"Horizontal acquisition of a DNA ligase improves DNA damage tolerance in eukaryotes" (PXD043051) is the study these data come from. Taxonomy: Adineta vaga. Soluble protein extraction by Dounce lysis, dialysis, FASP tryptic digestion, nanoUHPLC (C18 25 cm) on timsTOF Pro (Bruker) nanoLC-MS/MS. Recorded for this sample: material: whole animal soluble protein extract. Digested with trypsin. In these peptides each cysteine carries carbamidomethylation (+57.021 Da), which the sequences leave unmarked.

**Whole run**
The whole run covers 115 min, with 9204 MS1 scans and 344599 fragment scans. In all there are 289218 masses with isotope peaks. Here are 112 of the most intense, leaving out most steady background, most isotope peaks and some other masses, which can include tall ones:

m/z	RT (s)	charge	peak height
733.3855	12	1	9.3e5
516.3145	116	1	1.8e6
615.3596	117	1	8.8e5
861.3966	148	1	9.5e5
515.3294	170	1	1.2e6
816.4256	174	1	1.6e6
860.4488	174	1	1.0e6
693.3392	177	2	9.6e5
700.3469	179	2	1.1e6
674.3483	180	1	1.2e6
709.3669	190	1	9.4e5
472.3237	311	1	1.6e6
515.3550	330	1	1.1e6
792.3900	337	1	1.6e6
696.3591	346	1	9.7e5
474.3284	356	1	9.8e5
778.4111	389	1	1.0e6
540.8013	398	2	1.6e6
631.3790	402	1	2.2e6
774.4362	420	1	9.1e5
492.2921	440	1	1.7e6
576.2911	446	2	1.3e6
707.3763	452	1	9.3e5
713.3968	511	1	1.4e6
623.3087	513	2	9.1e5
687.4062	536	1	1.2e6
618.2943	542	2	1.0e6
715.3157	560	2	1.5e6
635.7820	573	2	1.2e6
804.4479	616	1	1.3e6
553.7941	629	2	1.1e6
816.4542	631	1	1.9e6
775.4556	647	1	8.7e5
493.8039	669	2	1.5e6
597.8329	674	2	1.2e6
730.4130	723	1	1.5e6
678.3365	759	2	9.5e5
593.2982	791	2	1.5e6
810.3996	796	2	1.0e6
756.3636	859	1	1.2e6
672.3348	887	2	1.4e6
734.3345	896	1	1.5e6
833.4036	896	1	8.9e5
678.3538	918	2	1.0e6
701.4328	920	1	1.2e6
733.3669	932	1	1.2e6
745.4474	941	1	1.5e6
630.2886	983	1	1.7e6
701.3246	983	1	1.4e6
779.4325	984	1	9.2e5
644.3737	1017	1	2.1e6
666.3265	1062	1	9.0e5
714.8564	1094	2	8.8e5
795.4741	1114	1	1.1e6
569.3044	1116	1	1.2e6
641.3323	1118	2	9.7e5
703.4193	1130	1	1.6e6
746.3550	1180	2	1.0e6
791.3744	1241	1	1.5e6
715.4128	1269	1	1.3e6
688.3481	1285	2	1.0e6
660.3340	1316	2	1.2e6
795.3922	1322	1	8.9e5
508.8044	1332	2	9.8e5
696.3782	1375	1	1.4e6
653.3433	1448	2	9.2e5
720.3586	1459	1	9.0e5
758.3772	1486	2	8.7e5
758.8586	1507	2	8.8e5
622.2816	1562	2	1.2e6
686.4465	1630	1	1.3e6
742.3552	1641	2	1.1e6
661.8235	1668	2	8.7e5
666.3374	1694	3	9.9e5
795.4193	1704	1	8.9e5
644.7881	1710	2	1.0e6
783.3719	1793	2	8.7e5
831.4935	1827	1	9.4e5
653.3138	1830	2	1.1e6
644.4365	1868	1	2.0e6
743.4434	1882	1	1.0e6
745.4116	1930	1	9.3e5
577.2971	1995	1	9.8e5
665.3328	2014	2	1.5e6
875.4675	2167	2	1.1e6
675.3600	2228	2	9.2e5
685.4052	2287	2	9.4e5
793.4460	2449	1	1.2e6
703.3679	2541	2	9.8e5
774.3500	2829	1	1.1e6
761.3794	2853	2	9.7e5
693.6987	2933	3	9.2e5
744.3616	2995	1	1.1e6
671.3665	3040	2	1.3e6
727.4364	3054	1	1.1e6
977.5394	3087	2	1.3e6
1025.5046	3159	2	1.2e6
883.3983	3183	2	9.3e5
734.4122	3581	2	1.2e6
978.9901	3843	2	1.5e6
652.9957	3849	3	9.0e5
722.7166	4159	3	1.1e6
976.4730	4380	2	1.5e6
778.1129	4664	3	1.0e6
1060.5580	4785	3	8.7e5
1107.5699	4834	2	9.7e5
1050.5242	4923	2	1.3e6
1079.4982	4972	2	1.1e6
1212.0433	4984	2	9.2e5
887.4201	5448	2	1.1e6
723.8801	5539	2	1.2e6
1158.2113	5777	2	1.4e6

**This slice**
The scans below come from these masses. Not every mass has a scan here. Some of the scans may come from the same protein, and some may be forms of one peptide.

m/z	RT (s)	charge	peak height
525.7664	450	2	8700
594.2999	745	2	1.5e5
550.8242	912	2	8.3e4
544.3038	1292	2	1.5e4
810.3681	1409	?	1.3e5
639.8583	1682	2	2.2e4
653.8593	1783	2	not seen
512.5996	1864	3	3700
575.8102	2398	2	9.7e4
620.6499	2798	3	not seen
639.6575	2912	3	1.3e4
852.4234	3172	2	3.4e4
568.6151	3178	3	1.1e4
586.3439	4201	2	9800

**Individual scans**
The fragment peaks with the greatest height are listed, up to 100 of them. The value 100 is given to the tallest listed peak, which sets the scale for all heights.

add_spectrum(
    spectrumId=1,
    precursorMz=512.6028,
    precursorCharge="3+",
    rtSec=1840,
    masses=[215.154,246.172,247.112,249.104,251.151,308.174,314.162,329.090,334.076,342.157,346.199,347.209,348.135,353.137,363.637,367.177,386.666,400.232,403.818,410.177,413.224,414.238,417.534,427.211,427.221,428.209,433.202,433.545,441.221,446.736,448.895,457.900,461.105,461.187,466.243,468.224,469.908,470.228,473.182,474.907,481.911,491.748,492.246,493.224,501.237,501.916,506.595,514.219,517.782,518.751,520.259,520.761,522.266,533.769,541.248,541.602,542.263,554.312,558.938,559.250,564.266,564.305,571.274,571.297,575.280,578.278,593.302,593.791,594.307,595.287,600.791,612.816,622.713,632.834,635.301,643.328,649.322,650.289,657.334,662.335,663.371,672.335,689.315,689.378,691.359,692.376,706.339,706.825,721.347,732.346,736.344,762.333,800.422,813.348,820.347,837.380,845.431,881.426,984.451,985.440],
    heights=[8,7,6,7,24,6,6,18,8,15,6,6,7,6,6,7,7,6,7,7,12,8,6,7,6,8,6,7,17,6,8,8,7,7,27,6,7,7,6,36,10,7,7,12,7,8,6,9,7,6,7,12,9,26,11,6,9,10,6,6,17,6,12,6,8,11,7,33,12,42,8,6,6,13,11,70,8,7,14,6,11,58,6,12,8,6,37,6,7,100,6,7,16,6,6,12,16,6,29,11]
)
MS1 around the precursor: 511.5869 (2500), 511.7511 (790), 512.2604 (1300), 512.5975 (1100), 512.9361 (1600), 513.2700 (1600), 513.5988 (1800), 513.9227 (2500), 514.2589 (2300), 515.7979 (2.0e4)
Peaks accounted for: 466.243 = y4 | 595.287 = y5 | 732.346 = y6 | 845.431 = y7 | 491.748 = y8++ | 520.259 = y9++ | 593.791 = y10++ | 643.328 = y11++ | 474.907 = y12+++ | 251.151 = b2 | 554.312 = b5 | 571.297 = b10++ | 672.335 = b12-H2O++ | 506.595 = precursor-H2O+++ | 308.174 = internal GHI | 342.157 = internal FGH | 492.246 = y8++ iso1
Proposed peptide: LHVFGHIHEAYGR (almost certain)

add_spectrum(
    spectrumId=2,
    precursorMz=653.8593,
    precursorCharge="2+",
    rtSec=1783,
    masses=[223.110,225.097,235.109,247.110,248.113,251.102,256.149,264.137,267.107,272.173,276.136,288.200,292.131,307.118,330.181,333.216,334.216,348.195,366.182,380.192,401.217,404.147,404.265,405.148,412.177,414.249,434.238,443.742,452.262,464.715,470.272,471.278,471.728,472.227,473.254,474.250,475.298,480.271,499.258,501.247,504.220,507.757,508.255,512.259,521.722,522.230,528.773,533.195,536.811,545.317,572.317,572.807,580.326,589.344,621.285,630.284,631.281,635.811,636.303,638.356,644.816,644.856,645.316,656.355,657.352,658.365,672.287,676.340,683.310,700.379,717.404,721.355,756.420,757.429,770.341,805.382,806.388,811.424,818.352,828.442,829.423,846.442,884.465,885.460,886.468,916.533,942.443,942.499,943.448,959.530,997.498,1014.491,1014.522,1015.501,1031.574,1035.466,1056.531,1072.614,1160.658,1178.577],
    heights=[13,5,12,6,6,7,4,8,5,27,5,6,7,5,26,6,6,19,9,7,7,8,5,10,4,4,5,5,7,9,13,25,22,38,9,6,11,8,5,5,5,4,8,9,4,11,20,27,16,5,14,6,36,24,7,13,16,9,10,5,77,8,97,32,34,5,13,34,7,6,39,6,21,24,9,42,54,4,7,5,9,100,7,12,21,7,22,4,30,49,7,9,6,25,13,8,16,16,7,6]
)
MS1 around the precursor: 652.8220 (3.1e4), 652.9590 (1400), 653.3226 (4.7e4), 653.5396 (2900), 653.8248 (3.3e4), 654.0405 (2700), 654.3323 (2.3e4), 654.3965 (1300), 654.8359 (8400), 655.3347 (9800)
Peaks accounted for: 404.265 = y3 | 475.298 = y4 | 589.344 = y5 | 717.404 = y6 | 846.442 = y7 | 959.530 = y8 | 480.271 = y8++ | 1072.614 = y9 | 536.811 = y9++ | 580.326 = y10++ | 235.109 = b2 | 348.195 = b3 | 828.442 = y7-H2O | 829.423 = y7-NH3 | 942.499 = y8-NH3 | 330.181 = b3-H2O | 572.317 = b5-H2O | 885.460 = b8-H2O | 644.856 = precursor-H2O++
Proposed peptide: FSLLEQNATKR (almost certain)

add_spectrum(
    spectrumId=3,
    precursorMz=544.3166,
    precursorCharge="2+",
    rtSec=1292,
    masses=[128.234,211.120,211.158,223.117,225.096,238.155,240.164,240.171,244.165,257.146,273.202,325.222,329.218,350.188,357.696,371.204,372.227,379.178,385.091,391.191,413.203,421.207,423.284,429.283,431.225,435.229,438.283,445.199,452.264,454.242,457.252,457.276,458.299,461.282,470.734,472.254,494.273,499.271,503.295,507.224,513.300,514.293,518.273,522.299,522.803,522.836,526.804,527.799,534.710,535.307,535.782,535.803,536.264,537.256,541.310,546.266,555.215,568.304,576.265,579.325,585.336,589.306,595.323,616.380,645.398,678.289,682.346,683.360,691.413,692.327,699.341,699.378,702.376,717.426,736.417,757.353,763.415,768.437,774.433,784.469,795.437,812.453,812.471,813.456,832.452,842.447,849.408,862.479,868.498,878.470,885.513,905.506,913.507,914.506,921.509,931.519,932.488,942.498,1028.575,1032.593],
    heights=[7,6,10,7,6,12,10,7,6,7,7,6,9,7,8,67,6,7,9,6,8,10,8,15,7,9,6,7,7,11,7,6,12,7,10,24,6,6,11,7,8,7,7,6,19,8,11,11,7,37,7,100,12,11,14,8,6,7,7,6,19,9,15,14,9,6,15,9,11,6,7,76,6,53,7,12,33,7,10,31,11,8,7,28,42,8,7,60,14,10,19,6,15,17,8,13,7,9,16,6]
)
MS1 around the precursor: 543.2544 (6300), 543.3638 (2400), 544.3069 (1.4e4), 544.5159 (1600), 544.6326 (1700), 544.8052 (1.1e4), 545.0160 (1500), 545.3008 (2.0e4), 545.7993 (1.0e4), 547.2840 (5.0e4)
Peaks accounted for: 503.295 = y4 | 616.380 = y5 | 717.426 = y6 | 832.452 = y7 | 931.519 = y8 | 371.204 = b3 | 472.254 = b4 | 585.336 = b5 | 699.378 = b6 | 350.188 = b6++ | 812.471 = b7 | 913.507 = b8 | 457.252 = b8++ | 372.227 = y3-NH3 | 914.506 = y8-NH3 | 454.242 = b4-H2O | 568.304 = b5-NH3 | 682.346 = b6-NH3 | 795.437 = b7-NH3 | 784.469 = a7 | 885.513 = a8 | 535.307 = precursor-H2O++ | 535.803 = precursor-NH3++
Proposed peptide: RVDTLNLTR (almost certain)

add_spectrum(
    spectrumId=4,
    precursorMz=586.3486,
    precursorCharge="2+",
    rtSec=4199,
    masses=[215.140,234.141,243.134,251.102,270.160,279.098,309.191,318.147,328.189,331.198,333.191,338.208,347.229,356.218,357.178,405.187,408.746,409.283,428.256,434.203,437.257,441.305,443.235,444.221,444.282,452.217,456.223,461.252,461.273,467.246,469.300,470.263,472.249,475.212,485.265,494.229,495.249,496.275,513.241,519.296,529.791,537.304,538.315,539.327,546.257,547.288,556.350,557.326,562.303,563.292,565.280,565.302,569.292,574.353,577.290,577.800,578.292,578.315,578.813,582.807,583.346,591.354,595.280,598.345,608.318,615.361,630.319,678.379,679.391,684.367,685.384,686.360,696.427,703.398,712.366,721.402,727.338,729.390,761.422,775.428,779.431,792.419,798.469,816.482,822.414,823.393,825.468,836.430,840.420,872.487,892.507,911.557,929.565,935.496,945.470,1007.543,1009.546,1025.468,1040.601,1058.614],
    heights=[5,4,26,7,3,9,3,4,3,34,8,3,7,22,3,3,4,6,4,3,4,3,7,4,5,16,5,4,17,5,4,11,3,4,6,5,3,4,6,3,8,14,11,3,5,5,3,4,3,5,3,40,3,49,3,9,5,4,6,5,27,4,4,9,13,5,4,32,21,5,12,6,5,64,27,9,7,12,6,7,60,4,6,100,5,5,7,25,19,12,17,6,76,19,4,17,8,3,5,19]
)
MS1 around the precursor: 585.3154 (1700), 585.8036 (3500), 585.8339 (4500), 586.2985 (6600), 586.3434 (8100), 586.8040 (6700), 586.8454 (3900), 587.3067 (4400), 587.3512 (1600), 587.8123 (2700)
Peaks accounted for: 234.141 = y2 | 347.229 = y3 | 461.273 = y4 | 574.353 = y5 | 703.398 = y6 | 816.482 = y7 | 408.746 = y7++ | 929.565 = y8 | 1058.614 = y9 | 243.134 = b2 | 356.218 = b3 | 469.300 = b4 | 598.345 = b5 | 825.468 = b7 | 556.350 = y5-H2O | 557.326 = y5-NH3 | 685.384 = y6-H2O | 798.469 = y7-H2O | 911.557 = y8-H2O | 1040.601 = y9-H2O | 338.208 = b3-H2O | 215.140 = a2 | 441.305 = a4 | 357.178 = internal ELN | 470.263 = internal LELN
Proposed peptide: LEILELNISK (almost certain)

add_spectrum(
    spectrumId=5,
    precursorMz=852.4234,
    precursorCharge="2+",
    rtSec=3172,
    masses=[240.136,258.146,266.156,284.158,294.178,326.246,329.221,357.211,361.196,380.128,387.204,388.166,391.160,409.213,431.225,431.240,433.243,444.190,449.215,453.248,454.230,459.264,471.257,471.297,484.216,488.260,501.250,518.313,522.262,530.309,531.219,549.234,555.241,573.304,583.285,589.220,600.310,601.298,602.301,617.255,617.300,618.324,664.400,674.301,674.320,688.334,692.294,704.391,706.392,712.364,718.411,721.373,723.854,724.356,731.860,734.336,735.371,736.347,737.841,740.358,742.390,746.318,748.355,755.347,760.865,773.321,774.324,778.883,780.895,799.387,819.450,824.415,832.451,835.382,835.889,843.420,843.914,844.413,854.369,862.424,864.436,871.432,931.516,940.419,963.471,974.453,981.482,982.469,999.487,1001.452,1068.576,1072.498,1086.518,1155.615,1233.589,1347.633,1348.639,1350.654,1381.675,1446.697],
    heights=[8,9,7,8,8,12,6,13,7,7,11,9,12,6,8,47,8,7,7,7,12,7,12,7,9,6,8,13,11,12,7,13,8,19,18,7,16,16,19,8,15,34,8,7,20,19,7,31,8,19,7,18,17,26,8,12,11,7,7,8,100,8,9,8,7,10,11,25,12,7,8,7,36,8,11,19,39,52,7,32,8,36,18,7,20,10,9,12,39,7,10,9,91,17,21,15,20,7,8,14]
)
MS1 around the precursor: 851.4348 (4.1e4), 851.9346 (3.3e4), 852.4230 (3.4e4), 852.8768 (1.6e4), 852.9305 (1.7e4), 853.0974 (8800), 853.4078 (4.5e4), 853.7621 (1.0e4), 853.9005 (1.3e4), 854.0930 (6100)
Peaks accounted for: 518.313 = y4 | 704.391 = y5 | 832.451 = y6 | 931.516 = y7 | 1068.576 = y8 | 1155.615 = y9 | 721.373 = y12++ | 778.883 = y13++ | 391.160 = b3 | 549.234 = b5 | 773.321 = b7 | 712.364 = y12-H2O++ | 444.190 = b4-H2O | 531.219 = b5-H2O | 854.369 = b8-H2O | 843.420 = precursor-H2O++ | 843.914 = precursor-NH3++ | 844.413 = precursor-NH3++ iso1
Proposed peptide: FDQASSHVQWMVIR (almost certain)

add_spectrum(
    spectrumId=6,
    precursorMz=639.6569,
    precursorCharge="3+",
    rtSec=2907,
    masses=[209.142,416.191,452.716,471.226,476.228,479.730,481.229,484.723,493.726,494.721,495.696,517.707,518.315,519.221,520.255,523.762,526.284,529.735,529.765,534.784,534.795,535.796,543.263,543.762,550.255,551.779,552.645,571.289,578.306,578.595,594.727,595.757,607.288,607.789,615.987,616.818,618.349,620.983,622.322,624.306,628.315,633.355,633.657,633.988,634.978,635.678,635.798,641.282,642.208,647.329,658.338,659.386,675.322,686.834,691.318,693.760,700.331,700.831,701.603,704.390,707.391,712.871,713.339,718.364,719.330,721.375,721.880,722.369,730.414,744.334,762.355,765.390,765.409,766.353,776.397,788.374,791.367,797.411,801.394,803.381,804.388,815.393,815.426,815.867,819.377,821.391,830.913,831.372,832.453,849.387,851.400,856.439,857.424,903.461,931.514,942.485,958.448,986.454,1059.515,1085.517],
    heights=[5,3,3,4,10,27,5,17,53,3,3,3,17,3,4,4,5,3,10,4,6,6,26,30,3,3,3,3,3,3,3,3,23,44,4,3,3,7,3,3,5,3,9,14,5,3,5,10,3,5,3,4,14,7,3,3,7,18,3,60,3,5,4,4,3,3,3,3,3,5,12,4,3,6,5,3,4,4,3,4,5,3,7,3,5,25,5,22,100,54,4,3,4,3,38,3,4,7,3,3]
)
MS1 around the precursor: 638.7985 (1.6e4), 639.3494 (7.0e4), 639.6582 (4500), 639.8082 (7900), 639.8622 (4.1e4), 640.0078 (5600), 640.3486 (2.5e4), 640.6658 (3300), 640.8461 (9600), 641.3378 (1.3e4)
Against scan 5, this peptide measures about 213.12 Da heavier. The peaks in common include scan 5's y4, y5, y6, y7 and y12++. Shifted by that mass: scan 5's b5 to 762.355 (b7 here), b7 to 986.454 (b9 here).
Peaks accounted for: 518.315 = y4 | 704.390 = y5 | 832.453 = y6 | 931.514 = y7 | 534.795 = y8++ | 578.306 = y9++ | 721.375 = y12++ | 476.228 = b4 | 675.322 = b6 | 762.355 = b7 | 849.387 = b8 | 986.454 = b9 | 493.726 = b9++ | 1085.517 = b10 | 543.263 = b10++ | 607.288 = b11++ | 700.331 = b12++ | 815.393 = b14++ | 815.426 = y6-NH3 | 526.284 = y8-NH3++ | 831.372 = b8-H2O | 416.191 = b8-H2O++ | 484.723 = b9-H2O++ | 691.318 = b12-H2O++ | 647.329 = a6 | 821.391 = a8 | 958.448 = a9 | 633.657 = precursor-H2O+++ | 633.988 = precursor-NH3+++ | 543.762 = b10++ iso1 | 721.880 = y12++ iso1
Proposed peptide: GRFDQASSHVQWMVIR (almost certain)

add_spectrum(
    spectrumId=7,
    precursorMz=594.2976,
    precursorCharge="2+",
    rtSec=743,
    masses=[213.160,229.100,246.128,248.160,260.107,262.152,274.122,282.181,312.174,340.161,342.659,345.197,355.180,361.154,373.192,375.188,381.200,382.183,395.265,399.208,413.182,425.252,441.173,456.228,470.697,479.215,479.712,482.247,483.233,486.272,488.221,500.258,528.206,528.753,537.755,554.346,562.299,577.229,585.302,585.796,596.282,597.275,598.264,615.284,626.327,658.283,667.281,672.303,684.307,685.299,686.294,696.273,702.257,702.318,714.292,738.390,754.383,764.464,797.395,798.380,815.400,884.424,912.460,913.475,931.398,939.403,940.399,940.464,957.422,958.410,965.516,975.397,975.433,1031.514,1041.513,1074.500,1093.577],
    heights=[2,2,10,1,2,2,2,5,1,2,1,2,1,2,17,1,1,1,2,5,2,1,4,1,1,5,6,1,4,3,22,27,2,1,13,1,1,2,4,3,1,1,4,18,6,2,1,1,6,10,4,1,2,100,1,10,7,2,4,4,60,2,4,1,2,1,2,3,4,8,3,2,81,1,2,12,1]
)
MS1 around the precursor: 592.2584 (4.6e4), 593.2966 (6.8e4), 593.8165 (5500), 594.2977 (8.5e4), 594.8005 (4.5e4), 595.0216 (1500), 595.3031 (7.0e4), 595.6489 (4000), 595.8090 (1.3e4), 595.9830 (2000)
Peaks accounted for: 262.152 = y2 | 399.208 = y3 | 500.258 = y4 | 615.284 = y5 | 702.318 = y6 | 815.400 = y7 | 975.433 = y8 | 488.221 = y8++ | 1074.500 = y9 | 537.755 = y9++ | 213.160 = b2 | 373.192 = b3 | 486.272 = b4 | 381.200 = y3-H2O | 382.183 = y3-NH3 | 482.247 = y4-H2O | 483.233 = y4-NH3 | 597.275 = y5-H2O | 598.264 = y5-NH3 | 684.307 = y6-H2O | 342.659 = y6-H2O++ | 797.395 = y7-H2O | 798.380 = y7-NH3 | 957.422 = y8-H2O | 958.410 = y8-NH3 | 479.215 = y8-H2O++ | 479.712 = y8-NH3++ | 528.753 = y9-H2O++ | 355.180 = b3-H2O | 345.197 = a3 | 246.128 = internal CI-CO | 260.107 = internal VC | 274.122 = internal CI | 361.154 = internal CIS | 441.173 = internal SDTH
Proposed peptide: IVCISDTHSR (almost certain)

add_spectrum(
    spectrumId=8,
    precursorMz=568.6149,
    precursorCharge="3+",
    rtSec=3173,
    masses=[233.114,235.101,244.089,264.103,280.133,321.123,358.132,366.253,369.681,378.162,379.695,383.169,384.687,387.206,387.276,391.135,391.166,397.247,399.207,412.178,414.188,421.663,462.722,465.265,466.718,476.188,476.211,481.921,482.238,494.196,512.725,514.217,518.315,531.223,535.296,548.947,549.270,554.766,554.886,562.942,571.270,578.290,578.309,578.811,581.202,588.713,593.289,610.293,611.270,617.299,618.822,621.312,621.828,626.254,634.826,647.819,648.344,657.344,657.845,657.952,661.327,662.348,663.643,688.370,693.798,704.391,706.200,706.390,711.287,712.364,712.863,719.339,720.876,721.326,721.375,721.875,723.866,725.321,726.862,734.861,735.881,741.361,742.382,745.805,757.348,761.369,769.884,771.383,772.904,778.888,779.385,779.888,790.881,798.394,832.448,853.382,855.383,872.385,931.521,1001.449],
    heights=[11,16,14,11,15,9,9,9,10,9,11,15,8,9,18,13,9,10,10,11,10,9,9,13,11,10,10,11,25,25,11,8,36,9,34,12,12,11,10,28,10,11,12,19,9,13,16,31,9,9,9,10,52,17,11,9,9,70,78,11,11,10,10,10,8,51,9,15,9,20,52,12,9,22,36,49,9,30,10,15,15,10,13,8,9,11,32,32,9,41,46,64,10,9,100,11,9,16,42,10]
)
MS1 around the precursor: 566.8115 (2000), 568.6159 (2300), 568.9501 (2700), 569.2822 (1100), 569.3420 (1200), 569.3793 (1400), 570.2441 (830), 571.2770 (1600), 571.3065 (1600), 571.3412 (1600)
The same neutral mass as scan 5, at another charge and at about the same time. The peaks in common include scan 5's b3, y4, y5, y6, y7, y12++ and y13++.
Peaks accounted for: 387.276 = y3 | 518.315 = y4 | 704.391 = y5 | 832.448 = y6 | 931.521 = y7 | 578.309 = y9++ | 621.828 = y10++ | 657.344 = y11++ | 721.375 = y12++ | 778.888 = y13++ | 391.166 = b3 | 872.385 = b8 | 648.344 = y11-H2O++ | 712.364 = y12-H2O++ | 712.863 = y12-NH3++ | 769.884 = y13-H2O++ | 531.223 = b5-H2O | 378.162 = b7-H2O++ | 562.942 = precursor-NH3+++ | 383.169 = internal ASSH | 657.845 = y11++ iso1 | 721.875 = y12++ iso1 | 779.385 = y13++ iso1 | 779.888 = y13++ iso2
Proposed peptide: FDQASSHVQWMVIR (almost certain)

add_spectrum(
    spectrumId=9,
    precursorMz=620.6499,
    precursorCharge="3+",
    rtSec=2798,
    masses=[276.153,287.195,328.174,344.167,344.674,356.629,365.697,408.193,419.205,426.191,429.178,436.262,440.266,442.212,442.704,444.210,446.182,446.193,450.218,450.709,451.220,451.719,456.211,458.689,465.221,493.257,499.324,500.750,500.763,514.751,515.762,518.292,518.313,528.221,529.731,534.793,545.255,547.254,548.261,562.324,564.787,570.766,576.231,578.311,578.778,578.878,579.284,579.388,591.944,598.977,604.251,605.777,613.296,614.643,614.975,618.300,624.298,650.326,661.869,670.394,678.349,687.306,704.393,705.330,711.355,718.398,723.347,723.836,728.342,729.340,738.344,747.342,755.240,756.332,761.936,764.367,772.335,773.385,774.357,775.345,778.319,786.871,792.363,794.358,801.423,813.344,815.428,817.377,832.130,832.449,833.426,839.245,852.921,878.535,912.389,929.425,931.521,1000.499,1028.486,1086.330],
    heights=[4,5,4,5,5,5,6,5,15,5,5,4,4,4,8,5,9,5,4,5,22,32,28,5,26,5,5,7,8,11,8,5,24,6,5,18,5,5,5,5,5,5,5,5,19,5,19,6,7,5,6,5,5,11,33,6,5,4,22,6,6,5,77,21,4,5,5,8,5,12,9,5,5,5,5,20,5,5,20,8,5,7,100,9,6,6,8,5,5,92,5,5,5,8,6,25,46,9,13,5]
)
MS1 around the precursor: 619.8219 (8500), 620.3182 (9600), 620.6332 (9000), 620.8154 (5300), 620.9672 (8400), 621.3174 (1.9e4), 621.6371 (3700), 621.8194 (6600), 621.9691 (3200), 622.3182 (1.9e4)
Against scan 6, the neutral mass is about 57.02 Da lighter. The peaks in common include that scan's y4, y5, y6, y7, y8++ and y9++. Shifted by that mass: that scan's b4 to 419.205 (b3 here), b6 to 618.300 (b5 here), b7 to 705.330 (b6 here), b8 to 792.363 (b7 here), b9 to 929.425 (b8 here).
Peaks accounted for: 518.313 = y4 | 704.393 = y5 | 832.449 = y6 | 931.521 = y7 | 534.793 = y8++ | 578.311 = y9++ | 419.205 = b3 | 618.300 = b5 | 705.330 = b6 | 792.363 = b7 | 929.425 = b8 | 465.221 = b8++ | 1028.486 = b9 | 514.751 = b9++ | 578.778 = b10++ | 786.871 = b13++ | 815.428 = y6-NH3 | 344.167 = b6-H2O++ | 774.357 = b7-H2O | 775.345 = b7-NH3 | 912.389 = b8-NH3 | 456.211 = b8-H2O++ | 728.342 = b12-H2O++ | 764.367 = a7 | 1000.499 = a9 | 614.643 = precursor-H2O+++ | 614.975 = precursor-NH3+++ | 545.255 = internal VQWM | 579.284 = b10++ iso1
Proposed peptide: RFDQASSHVQWMVIR (almost certain)

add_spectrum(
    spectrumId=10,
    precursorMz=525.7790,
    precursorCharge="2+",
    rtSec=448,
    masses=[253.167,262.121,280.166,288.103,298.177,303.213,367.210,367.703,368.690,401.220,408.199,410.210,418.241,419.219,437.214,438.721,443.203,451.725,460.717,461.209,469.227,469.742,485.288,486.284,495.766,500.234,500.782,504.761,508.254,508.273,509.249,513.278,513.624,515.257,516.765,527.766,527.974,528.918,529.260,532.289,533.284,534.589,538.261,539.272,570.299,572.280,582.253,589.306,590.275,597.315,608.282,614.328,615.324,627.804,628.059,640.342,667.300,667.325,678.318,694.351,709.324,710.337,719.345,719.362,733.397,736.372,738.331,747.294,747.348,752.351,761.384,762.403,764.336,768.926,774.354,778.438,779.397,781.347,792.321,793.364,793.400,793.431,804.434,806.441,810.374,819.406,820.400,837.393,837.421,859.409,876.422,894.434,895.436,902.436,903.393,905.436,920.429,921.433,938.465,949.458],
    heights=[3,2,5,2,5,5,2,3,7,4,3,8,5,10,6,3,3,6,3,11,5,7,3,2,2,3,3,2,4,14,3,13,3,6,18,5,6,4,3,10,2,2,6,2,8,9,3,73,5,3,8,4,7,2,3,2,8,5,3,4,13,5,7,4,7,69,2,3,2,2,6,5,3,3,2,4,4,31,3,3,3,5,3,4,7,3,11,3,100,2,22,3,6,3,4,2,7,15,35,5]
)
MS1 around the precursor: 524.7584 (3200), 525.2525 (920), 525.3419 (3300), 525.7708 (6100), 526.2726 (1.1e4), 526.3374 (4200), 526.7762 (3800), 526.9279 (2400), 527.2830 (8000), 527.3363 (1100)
Peaks accounted for: -
Proposed peptide: unidentified

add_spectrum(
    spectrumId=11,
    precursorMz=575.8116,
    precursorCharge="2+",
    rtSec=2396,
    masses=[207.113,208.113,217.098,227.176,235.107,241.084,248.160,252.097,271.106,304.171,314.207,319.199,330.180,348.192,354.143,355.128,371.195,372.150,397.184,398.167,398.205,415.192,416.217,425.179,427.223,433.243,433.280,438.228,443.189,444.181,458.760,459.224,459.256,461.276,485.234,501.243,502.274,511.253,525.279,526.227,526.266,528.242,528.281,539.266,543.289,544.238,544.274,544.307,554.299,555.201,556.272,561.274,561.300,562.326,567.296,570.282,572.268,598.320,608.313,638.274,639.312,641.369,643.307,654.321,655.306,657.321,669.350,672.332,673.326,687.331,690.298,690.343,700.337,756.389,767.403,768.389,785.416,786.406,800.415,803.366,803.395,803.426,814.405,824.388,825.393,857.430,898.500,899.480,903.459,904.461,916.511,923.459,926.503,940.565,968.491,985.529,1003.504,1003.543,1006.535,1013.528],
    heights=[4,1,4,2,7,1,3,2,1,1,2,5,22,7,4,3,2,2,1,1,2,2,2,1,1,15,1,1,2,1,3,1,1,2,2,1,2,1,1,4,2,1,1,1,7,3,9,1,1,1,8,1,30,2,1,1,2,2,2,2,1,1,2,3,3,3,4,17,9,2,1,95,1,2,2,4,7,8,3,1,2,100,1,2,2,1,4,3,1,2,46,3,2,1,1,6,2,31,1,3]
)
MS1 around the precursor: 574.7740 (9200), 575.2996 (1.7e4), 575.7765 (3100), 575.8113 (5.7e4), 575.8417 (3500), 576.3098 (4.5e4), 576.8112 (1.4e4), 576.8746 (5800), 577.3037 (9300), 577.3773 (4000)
Compared with scan 2, the neutral mass is about 156.10 Da lighter. The peaks in common include that scan's b2 and b3. Moved by the same mass: that scan's y4 to 319.199 (y3 here), y5 to 433.243 (y4 here), y6 to 561.300 (y5 here), y7 to 690.343 (y6 here), y8 to 803.426 (y7 here).
Peaks accounted for: 248.160 = y2 | 319.199 = y3 | 433.243 = y4 | 561.300 = y5 | 690.343 = y6 | 803.426 = y7 | 916.511 = y8 | 458.760 = y8++ | 1003.543 = y9 | 502.274 = y9++ | 235.107 = b2 | 348.192 = b3 | 461.276 = b4 | 903.459 = b8 | 416.217 = y4-NH3 | 543.289 = y5-H2O | 544.274 = y5-NH3 | 672.332 = y6-H2O | 785.416 = y7-H2O | 786.406 = y7-NH3 | 898.500 = y8-H2O | 899.480 = y8-NH3 | 985.529 = y9-H2O | 217.098 = b2-H2O | 330.180 = b3-H2O | 814.405 = b7-H2O | 207.113 = a2 | 433.280 = a4 | 567.296 = precursor-NH3++ | 227.176 = internal LL | 314.207 = internal SLL | 354.143 = internal EQN-H2O | 371.195 = internal LEQ | 372.150 = internal EQN | 415.192 = internal QNAT | 443.189 = internal EQNA | 485.234 = internal LEQN
Proposed peptide: FSLLEQNATK (almost certain)

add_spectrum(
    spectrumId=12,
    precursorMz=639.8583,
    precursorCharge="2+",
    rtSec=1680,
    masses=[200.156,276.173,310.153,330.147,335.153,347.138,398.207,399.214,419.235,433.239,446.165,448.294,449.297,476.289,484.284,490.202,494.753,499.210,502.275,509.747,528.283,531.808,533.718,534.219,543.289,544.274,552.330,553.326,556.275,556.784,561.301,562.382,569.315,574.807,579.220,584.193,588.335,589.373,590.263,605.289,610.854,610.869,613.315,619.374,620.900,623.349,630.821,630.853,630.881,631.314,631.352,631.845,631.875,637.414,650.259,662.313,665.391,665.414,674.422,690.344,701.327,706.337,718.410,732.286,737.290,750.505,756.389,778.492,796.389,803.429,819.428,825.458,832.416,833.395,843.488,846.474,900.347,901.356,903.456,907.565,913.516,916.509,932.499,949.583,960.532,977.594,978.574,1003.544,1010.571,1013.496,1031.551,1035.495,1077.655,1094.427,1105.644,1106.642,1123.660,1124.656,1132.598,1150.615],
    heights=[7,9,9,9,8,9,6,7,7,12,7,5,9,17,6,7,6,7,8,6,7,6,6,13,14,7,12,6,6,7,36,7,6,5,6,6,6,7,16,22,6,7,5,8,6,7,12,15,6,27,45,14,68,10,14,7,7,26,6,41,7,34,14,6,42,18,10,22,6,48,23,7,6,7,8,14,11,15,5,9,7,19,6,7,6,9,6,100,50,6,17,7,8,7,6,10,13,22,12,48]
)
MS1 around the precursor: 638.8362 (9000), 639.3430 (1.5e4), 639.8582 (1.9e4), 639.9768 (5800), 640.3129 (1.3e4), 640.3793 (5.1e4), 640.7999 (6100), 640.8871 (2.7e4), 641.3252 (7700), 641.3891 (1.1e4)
Compared with scan 11, this peptide measures about 128.09 Da heavier. Recurring here: that scan's y4, y5, y6, y7, y8, y9 and y9++. Shifted by that mass: that scan's b3 to 476.289 (b4 here), b4 to 589.373 (b5 here), b8 to 1031.551 (b9 here).
Peaks accounted for: 433.239 = y4 | 561.301 = y5 | 690.344 = y6 | 803.429 = y7 | 916.509 = y8 | 1003.544 = y9 | 502.275 = y9++ | 1150.615 = y10 | 276.173 = b2 | 476.289 = b4 | 589.373 = b5 | 718.410 = b6 | 846.474 = b7 | 1031.551 = b9 | 1132.598 = b10 | 543.289 = y5-H2O | 544.274 = y5-NH3 | 448.294 = a4 | 630.853 = precursor-H2O++ | 631.352 = precursor-NH3++
Proposed peptide: KFSLLEQNATK (almost certain)
Likely co-fragmented peptide: RLPANLIQAQR [z=2] - 552.330 = b5 | 665.414 = b6 | 778.492 = b7 | 977.594 = b9 | 1010.571 = y9 | 1105.644 = b10 | 1123.660 = y10

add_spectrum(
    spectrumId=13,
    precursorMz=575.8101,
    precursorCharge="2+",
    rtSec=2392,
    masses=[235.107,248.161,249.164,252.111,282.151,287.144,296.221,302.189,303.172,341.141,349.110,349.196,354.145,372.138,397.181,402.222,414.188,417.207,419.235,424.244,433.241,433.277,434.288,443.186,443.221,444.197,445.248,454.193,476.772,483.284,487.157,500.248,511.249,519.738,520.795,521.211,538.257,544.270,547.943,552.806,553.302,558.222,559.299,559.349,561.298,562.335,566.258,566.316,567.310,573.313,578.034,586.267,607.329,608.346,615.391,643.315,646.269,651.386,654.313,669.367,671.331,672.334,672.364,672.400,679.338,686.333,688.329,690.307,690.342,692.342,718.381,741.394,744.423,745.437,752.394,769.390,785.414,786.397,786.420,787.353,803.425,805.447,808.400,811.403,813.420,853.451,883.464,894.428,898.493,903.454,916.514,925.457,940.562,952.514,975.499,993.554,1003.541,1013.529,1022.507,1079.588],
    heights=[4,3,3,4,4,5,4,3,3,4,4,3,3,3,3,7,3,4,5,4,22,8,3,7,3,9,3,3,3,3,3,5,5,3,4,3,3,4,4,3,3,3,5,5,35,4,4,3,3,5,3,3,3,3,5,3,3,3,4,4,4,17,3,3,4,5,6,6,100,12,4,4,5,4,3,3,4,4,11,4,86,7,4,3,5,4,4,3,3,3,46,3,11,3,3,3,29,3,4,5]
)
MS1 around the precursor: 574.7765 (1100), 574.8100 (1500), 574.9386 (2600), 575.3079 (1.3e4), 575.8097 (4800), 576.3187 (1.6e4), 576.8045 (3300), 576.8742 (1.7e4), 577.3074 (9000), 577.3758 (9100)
The same precursor as scan 11 and at about the same time. Recurring here: that scan's b8, y2, y4, y5, y6, y7, y8 and y9.
Peaks accounted for: 248.161 = y2 | 433.241 = y4 | 561.298 = y5 | 690.342 = y6 | 803.425 = y7 | 402.222 = y7++ | 916.514 = y8 | 1003.541 = y9 | 235.107 = b2 | 718.381 = b6 | 903.454 = b8 | 544.270 = y5-NH3 | 672.334 = y6-H2O | 785.414 = y7-H2O | 786.397 = y7-NH3 | 898.493 = y8-H2O | 443.186 = internal EQNA
Proposed peptide: FSLLEQNATK (almost certain)

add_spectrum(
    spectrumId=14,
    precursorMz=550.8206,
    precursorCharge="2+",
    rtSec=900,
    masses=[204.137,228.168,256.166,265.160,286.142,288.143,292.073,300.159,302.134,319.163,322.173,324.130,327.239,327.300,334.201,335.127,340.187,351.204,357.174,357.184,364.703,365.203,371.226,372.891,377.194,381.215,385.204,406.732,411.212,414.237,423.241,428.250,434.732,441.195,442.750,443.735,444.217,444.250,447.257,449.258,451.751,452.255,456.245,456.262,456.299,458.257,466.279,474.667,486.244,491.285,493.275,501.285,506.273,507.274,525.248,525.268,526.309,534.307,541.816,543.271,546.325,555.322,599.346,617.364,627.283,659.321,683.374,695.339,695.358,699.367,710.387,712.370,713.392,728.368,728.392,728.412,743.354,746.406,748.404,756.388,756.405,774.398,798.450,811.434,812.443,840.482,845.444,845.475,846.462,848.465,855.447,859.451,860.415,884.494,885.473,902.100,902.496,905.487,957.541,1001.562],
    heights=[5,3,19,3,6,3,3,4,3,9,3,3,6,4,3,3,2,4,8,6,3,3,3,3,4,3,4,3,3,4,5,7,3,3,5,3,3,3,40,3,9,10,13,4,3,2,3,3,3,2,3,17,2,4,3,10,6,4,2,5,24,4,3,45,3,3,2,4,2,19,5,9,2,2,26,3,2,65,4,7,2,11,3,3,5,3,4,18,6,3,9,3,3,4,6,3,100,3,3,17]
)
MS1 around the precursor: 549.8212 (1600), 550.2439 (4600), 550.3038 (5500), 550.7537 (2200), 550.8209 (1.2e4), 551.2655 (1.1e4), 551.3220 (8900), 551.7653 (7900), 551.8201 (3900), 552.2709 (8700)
Peaks accounted for: 204.137 = y2 | 319.163 = y3 | 447.257 = y4 | 546.325 = y5 | 617.364 = y6 | 746.406 = y7 | 845.475 = y8 | 423.241 = y8++ | 902.496 = y9 | 451.751 = y9++ | 1001.562 = y10 | 501.285 = y10++ | 256.166 = b3 | 449.258 = b9++ | 302.134 = y3-NH3 | 728.392 = y7-H2O | 364.703 = y7-H2O++ | 414.237 = y8-H2O++ | 884.494 = y9-H2O | 885.473 = y9-NH3 | 442.750 = y9-H2O++ | 228.168 = a3 | 541.816 = precursor-H2O++ | 286.142 = internal GVE | 428.250 = internal EAVK | 452.255 = y9++ iso1
Proposed peptide: VVGVEAVKDGK (almost certain)

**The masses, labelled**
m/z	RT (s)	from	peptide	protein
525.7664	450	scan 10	no label	-
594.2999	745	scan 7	IVCISDTHSR	Calcineurin-like phosphoesterase domain-containing protein (A0A819R4F0)
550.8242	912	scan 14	VVGVEAVKDGK	Large ribosomal subunit protein eL28 (A0A814LVR3)
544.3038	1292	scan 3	RVDTLNLTR	Chorein N-terminal domain-containing protein (A0A819IFJ1)
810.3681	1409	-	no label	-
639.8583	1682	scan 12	KFSLLEQNATK	Nucleolar protein 58 (A0A814TZ03)
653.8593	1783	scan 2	FSLLEQNATKR	Nucleolar protein 58 (A0A814TZ03)
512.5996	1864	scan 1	LHVFGHIHEAYGR	Calcineurin-like phosphoesterase domain-containing protein (A0A819R4F0)
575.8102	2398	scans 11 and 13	FSLLEQNATK	Nucleolar protein 58 (A0A814TZ03)
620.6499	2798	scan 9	RFDQASSHVQWMVIR	Large ribosomal subunit protein eL28 (A0A814LVR3)
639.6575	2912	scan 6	GRFDQASSHVQWMVIR	Large ribosomal subunit protein eL28 (A0A814LVR3)
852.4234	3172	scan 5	FDQASSHVQWMVIR	Large ribosomal subunit protein eL28 (A0A814LVR3)
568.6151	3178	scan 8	FDQASSHVQWMVIR	Large ribosomal subunit protein eL28 (A0A814LVR3)
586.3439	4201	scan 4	LEILELNISK	Chorein N-terminal domain-containing protein (A0A819IFJ1)

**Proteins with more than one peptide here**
- Scans 1 and 7: 2 peptides of Calcineurin-like phosphoesterase domain-containing protein (OXD698_LOCUS31972, A0A819R4F0, Adineta steineri). These scans cover residues 743-752 and 932-944 of its 979 residues.
- Scans 2, 11, 12 and 13: 3 peptides of Nucleolar protein 58 (EDS130_LOCUS23563, A0A814TZ03, Adineta ricciae). These scans cover residues 390-401 of its 461 residues.
- Scans 3 and 4: 2 peptides of Chorein N-terminal domain-containing protein (JYZ213_LOCUS13053, A0A819IFJ1, Adineta steineri). These scans cover residues 163-171 and 603-612 of its 1316 residues.
- Scans 5, 6, 8, 9 and 14: 4 peptides of Large ribosomal subunit protein eL28 (EDS130_LOCUS18428, A0A814LVR3, Adineta ricciae). These scans cover residues 4-19 and 56-66 of its 160 residues.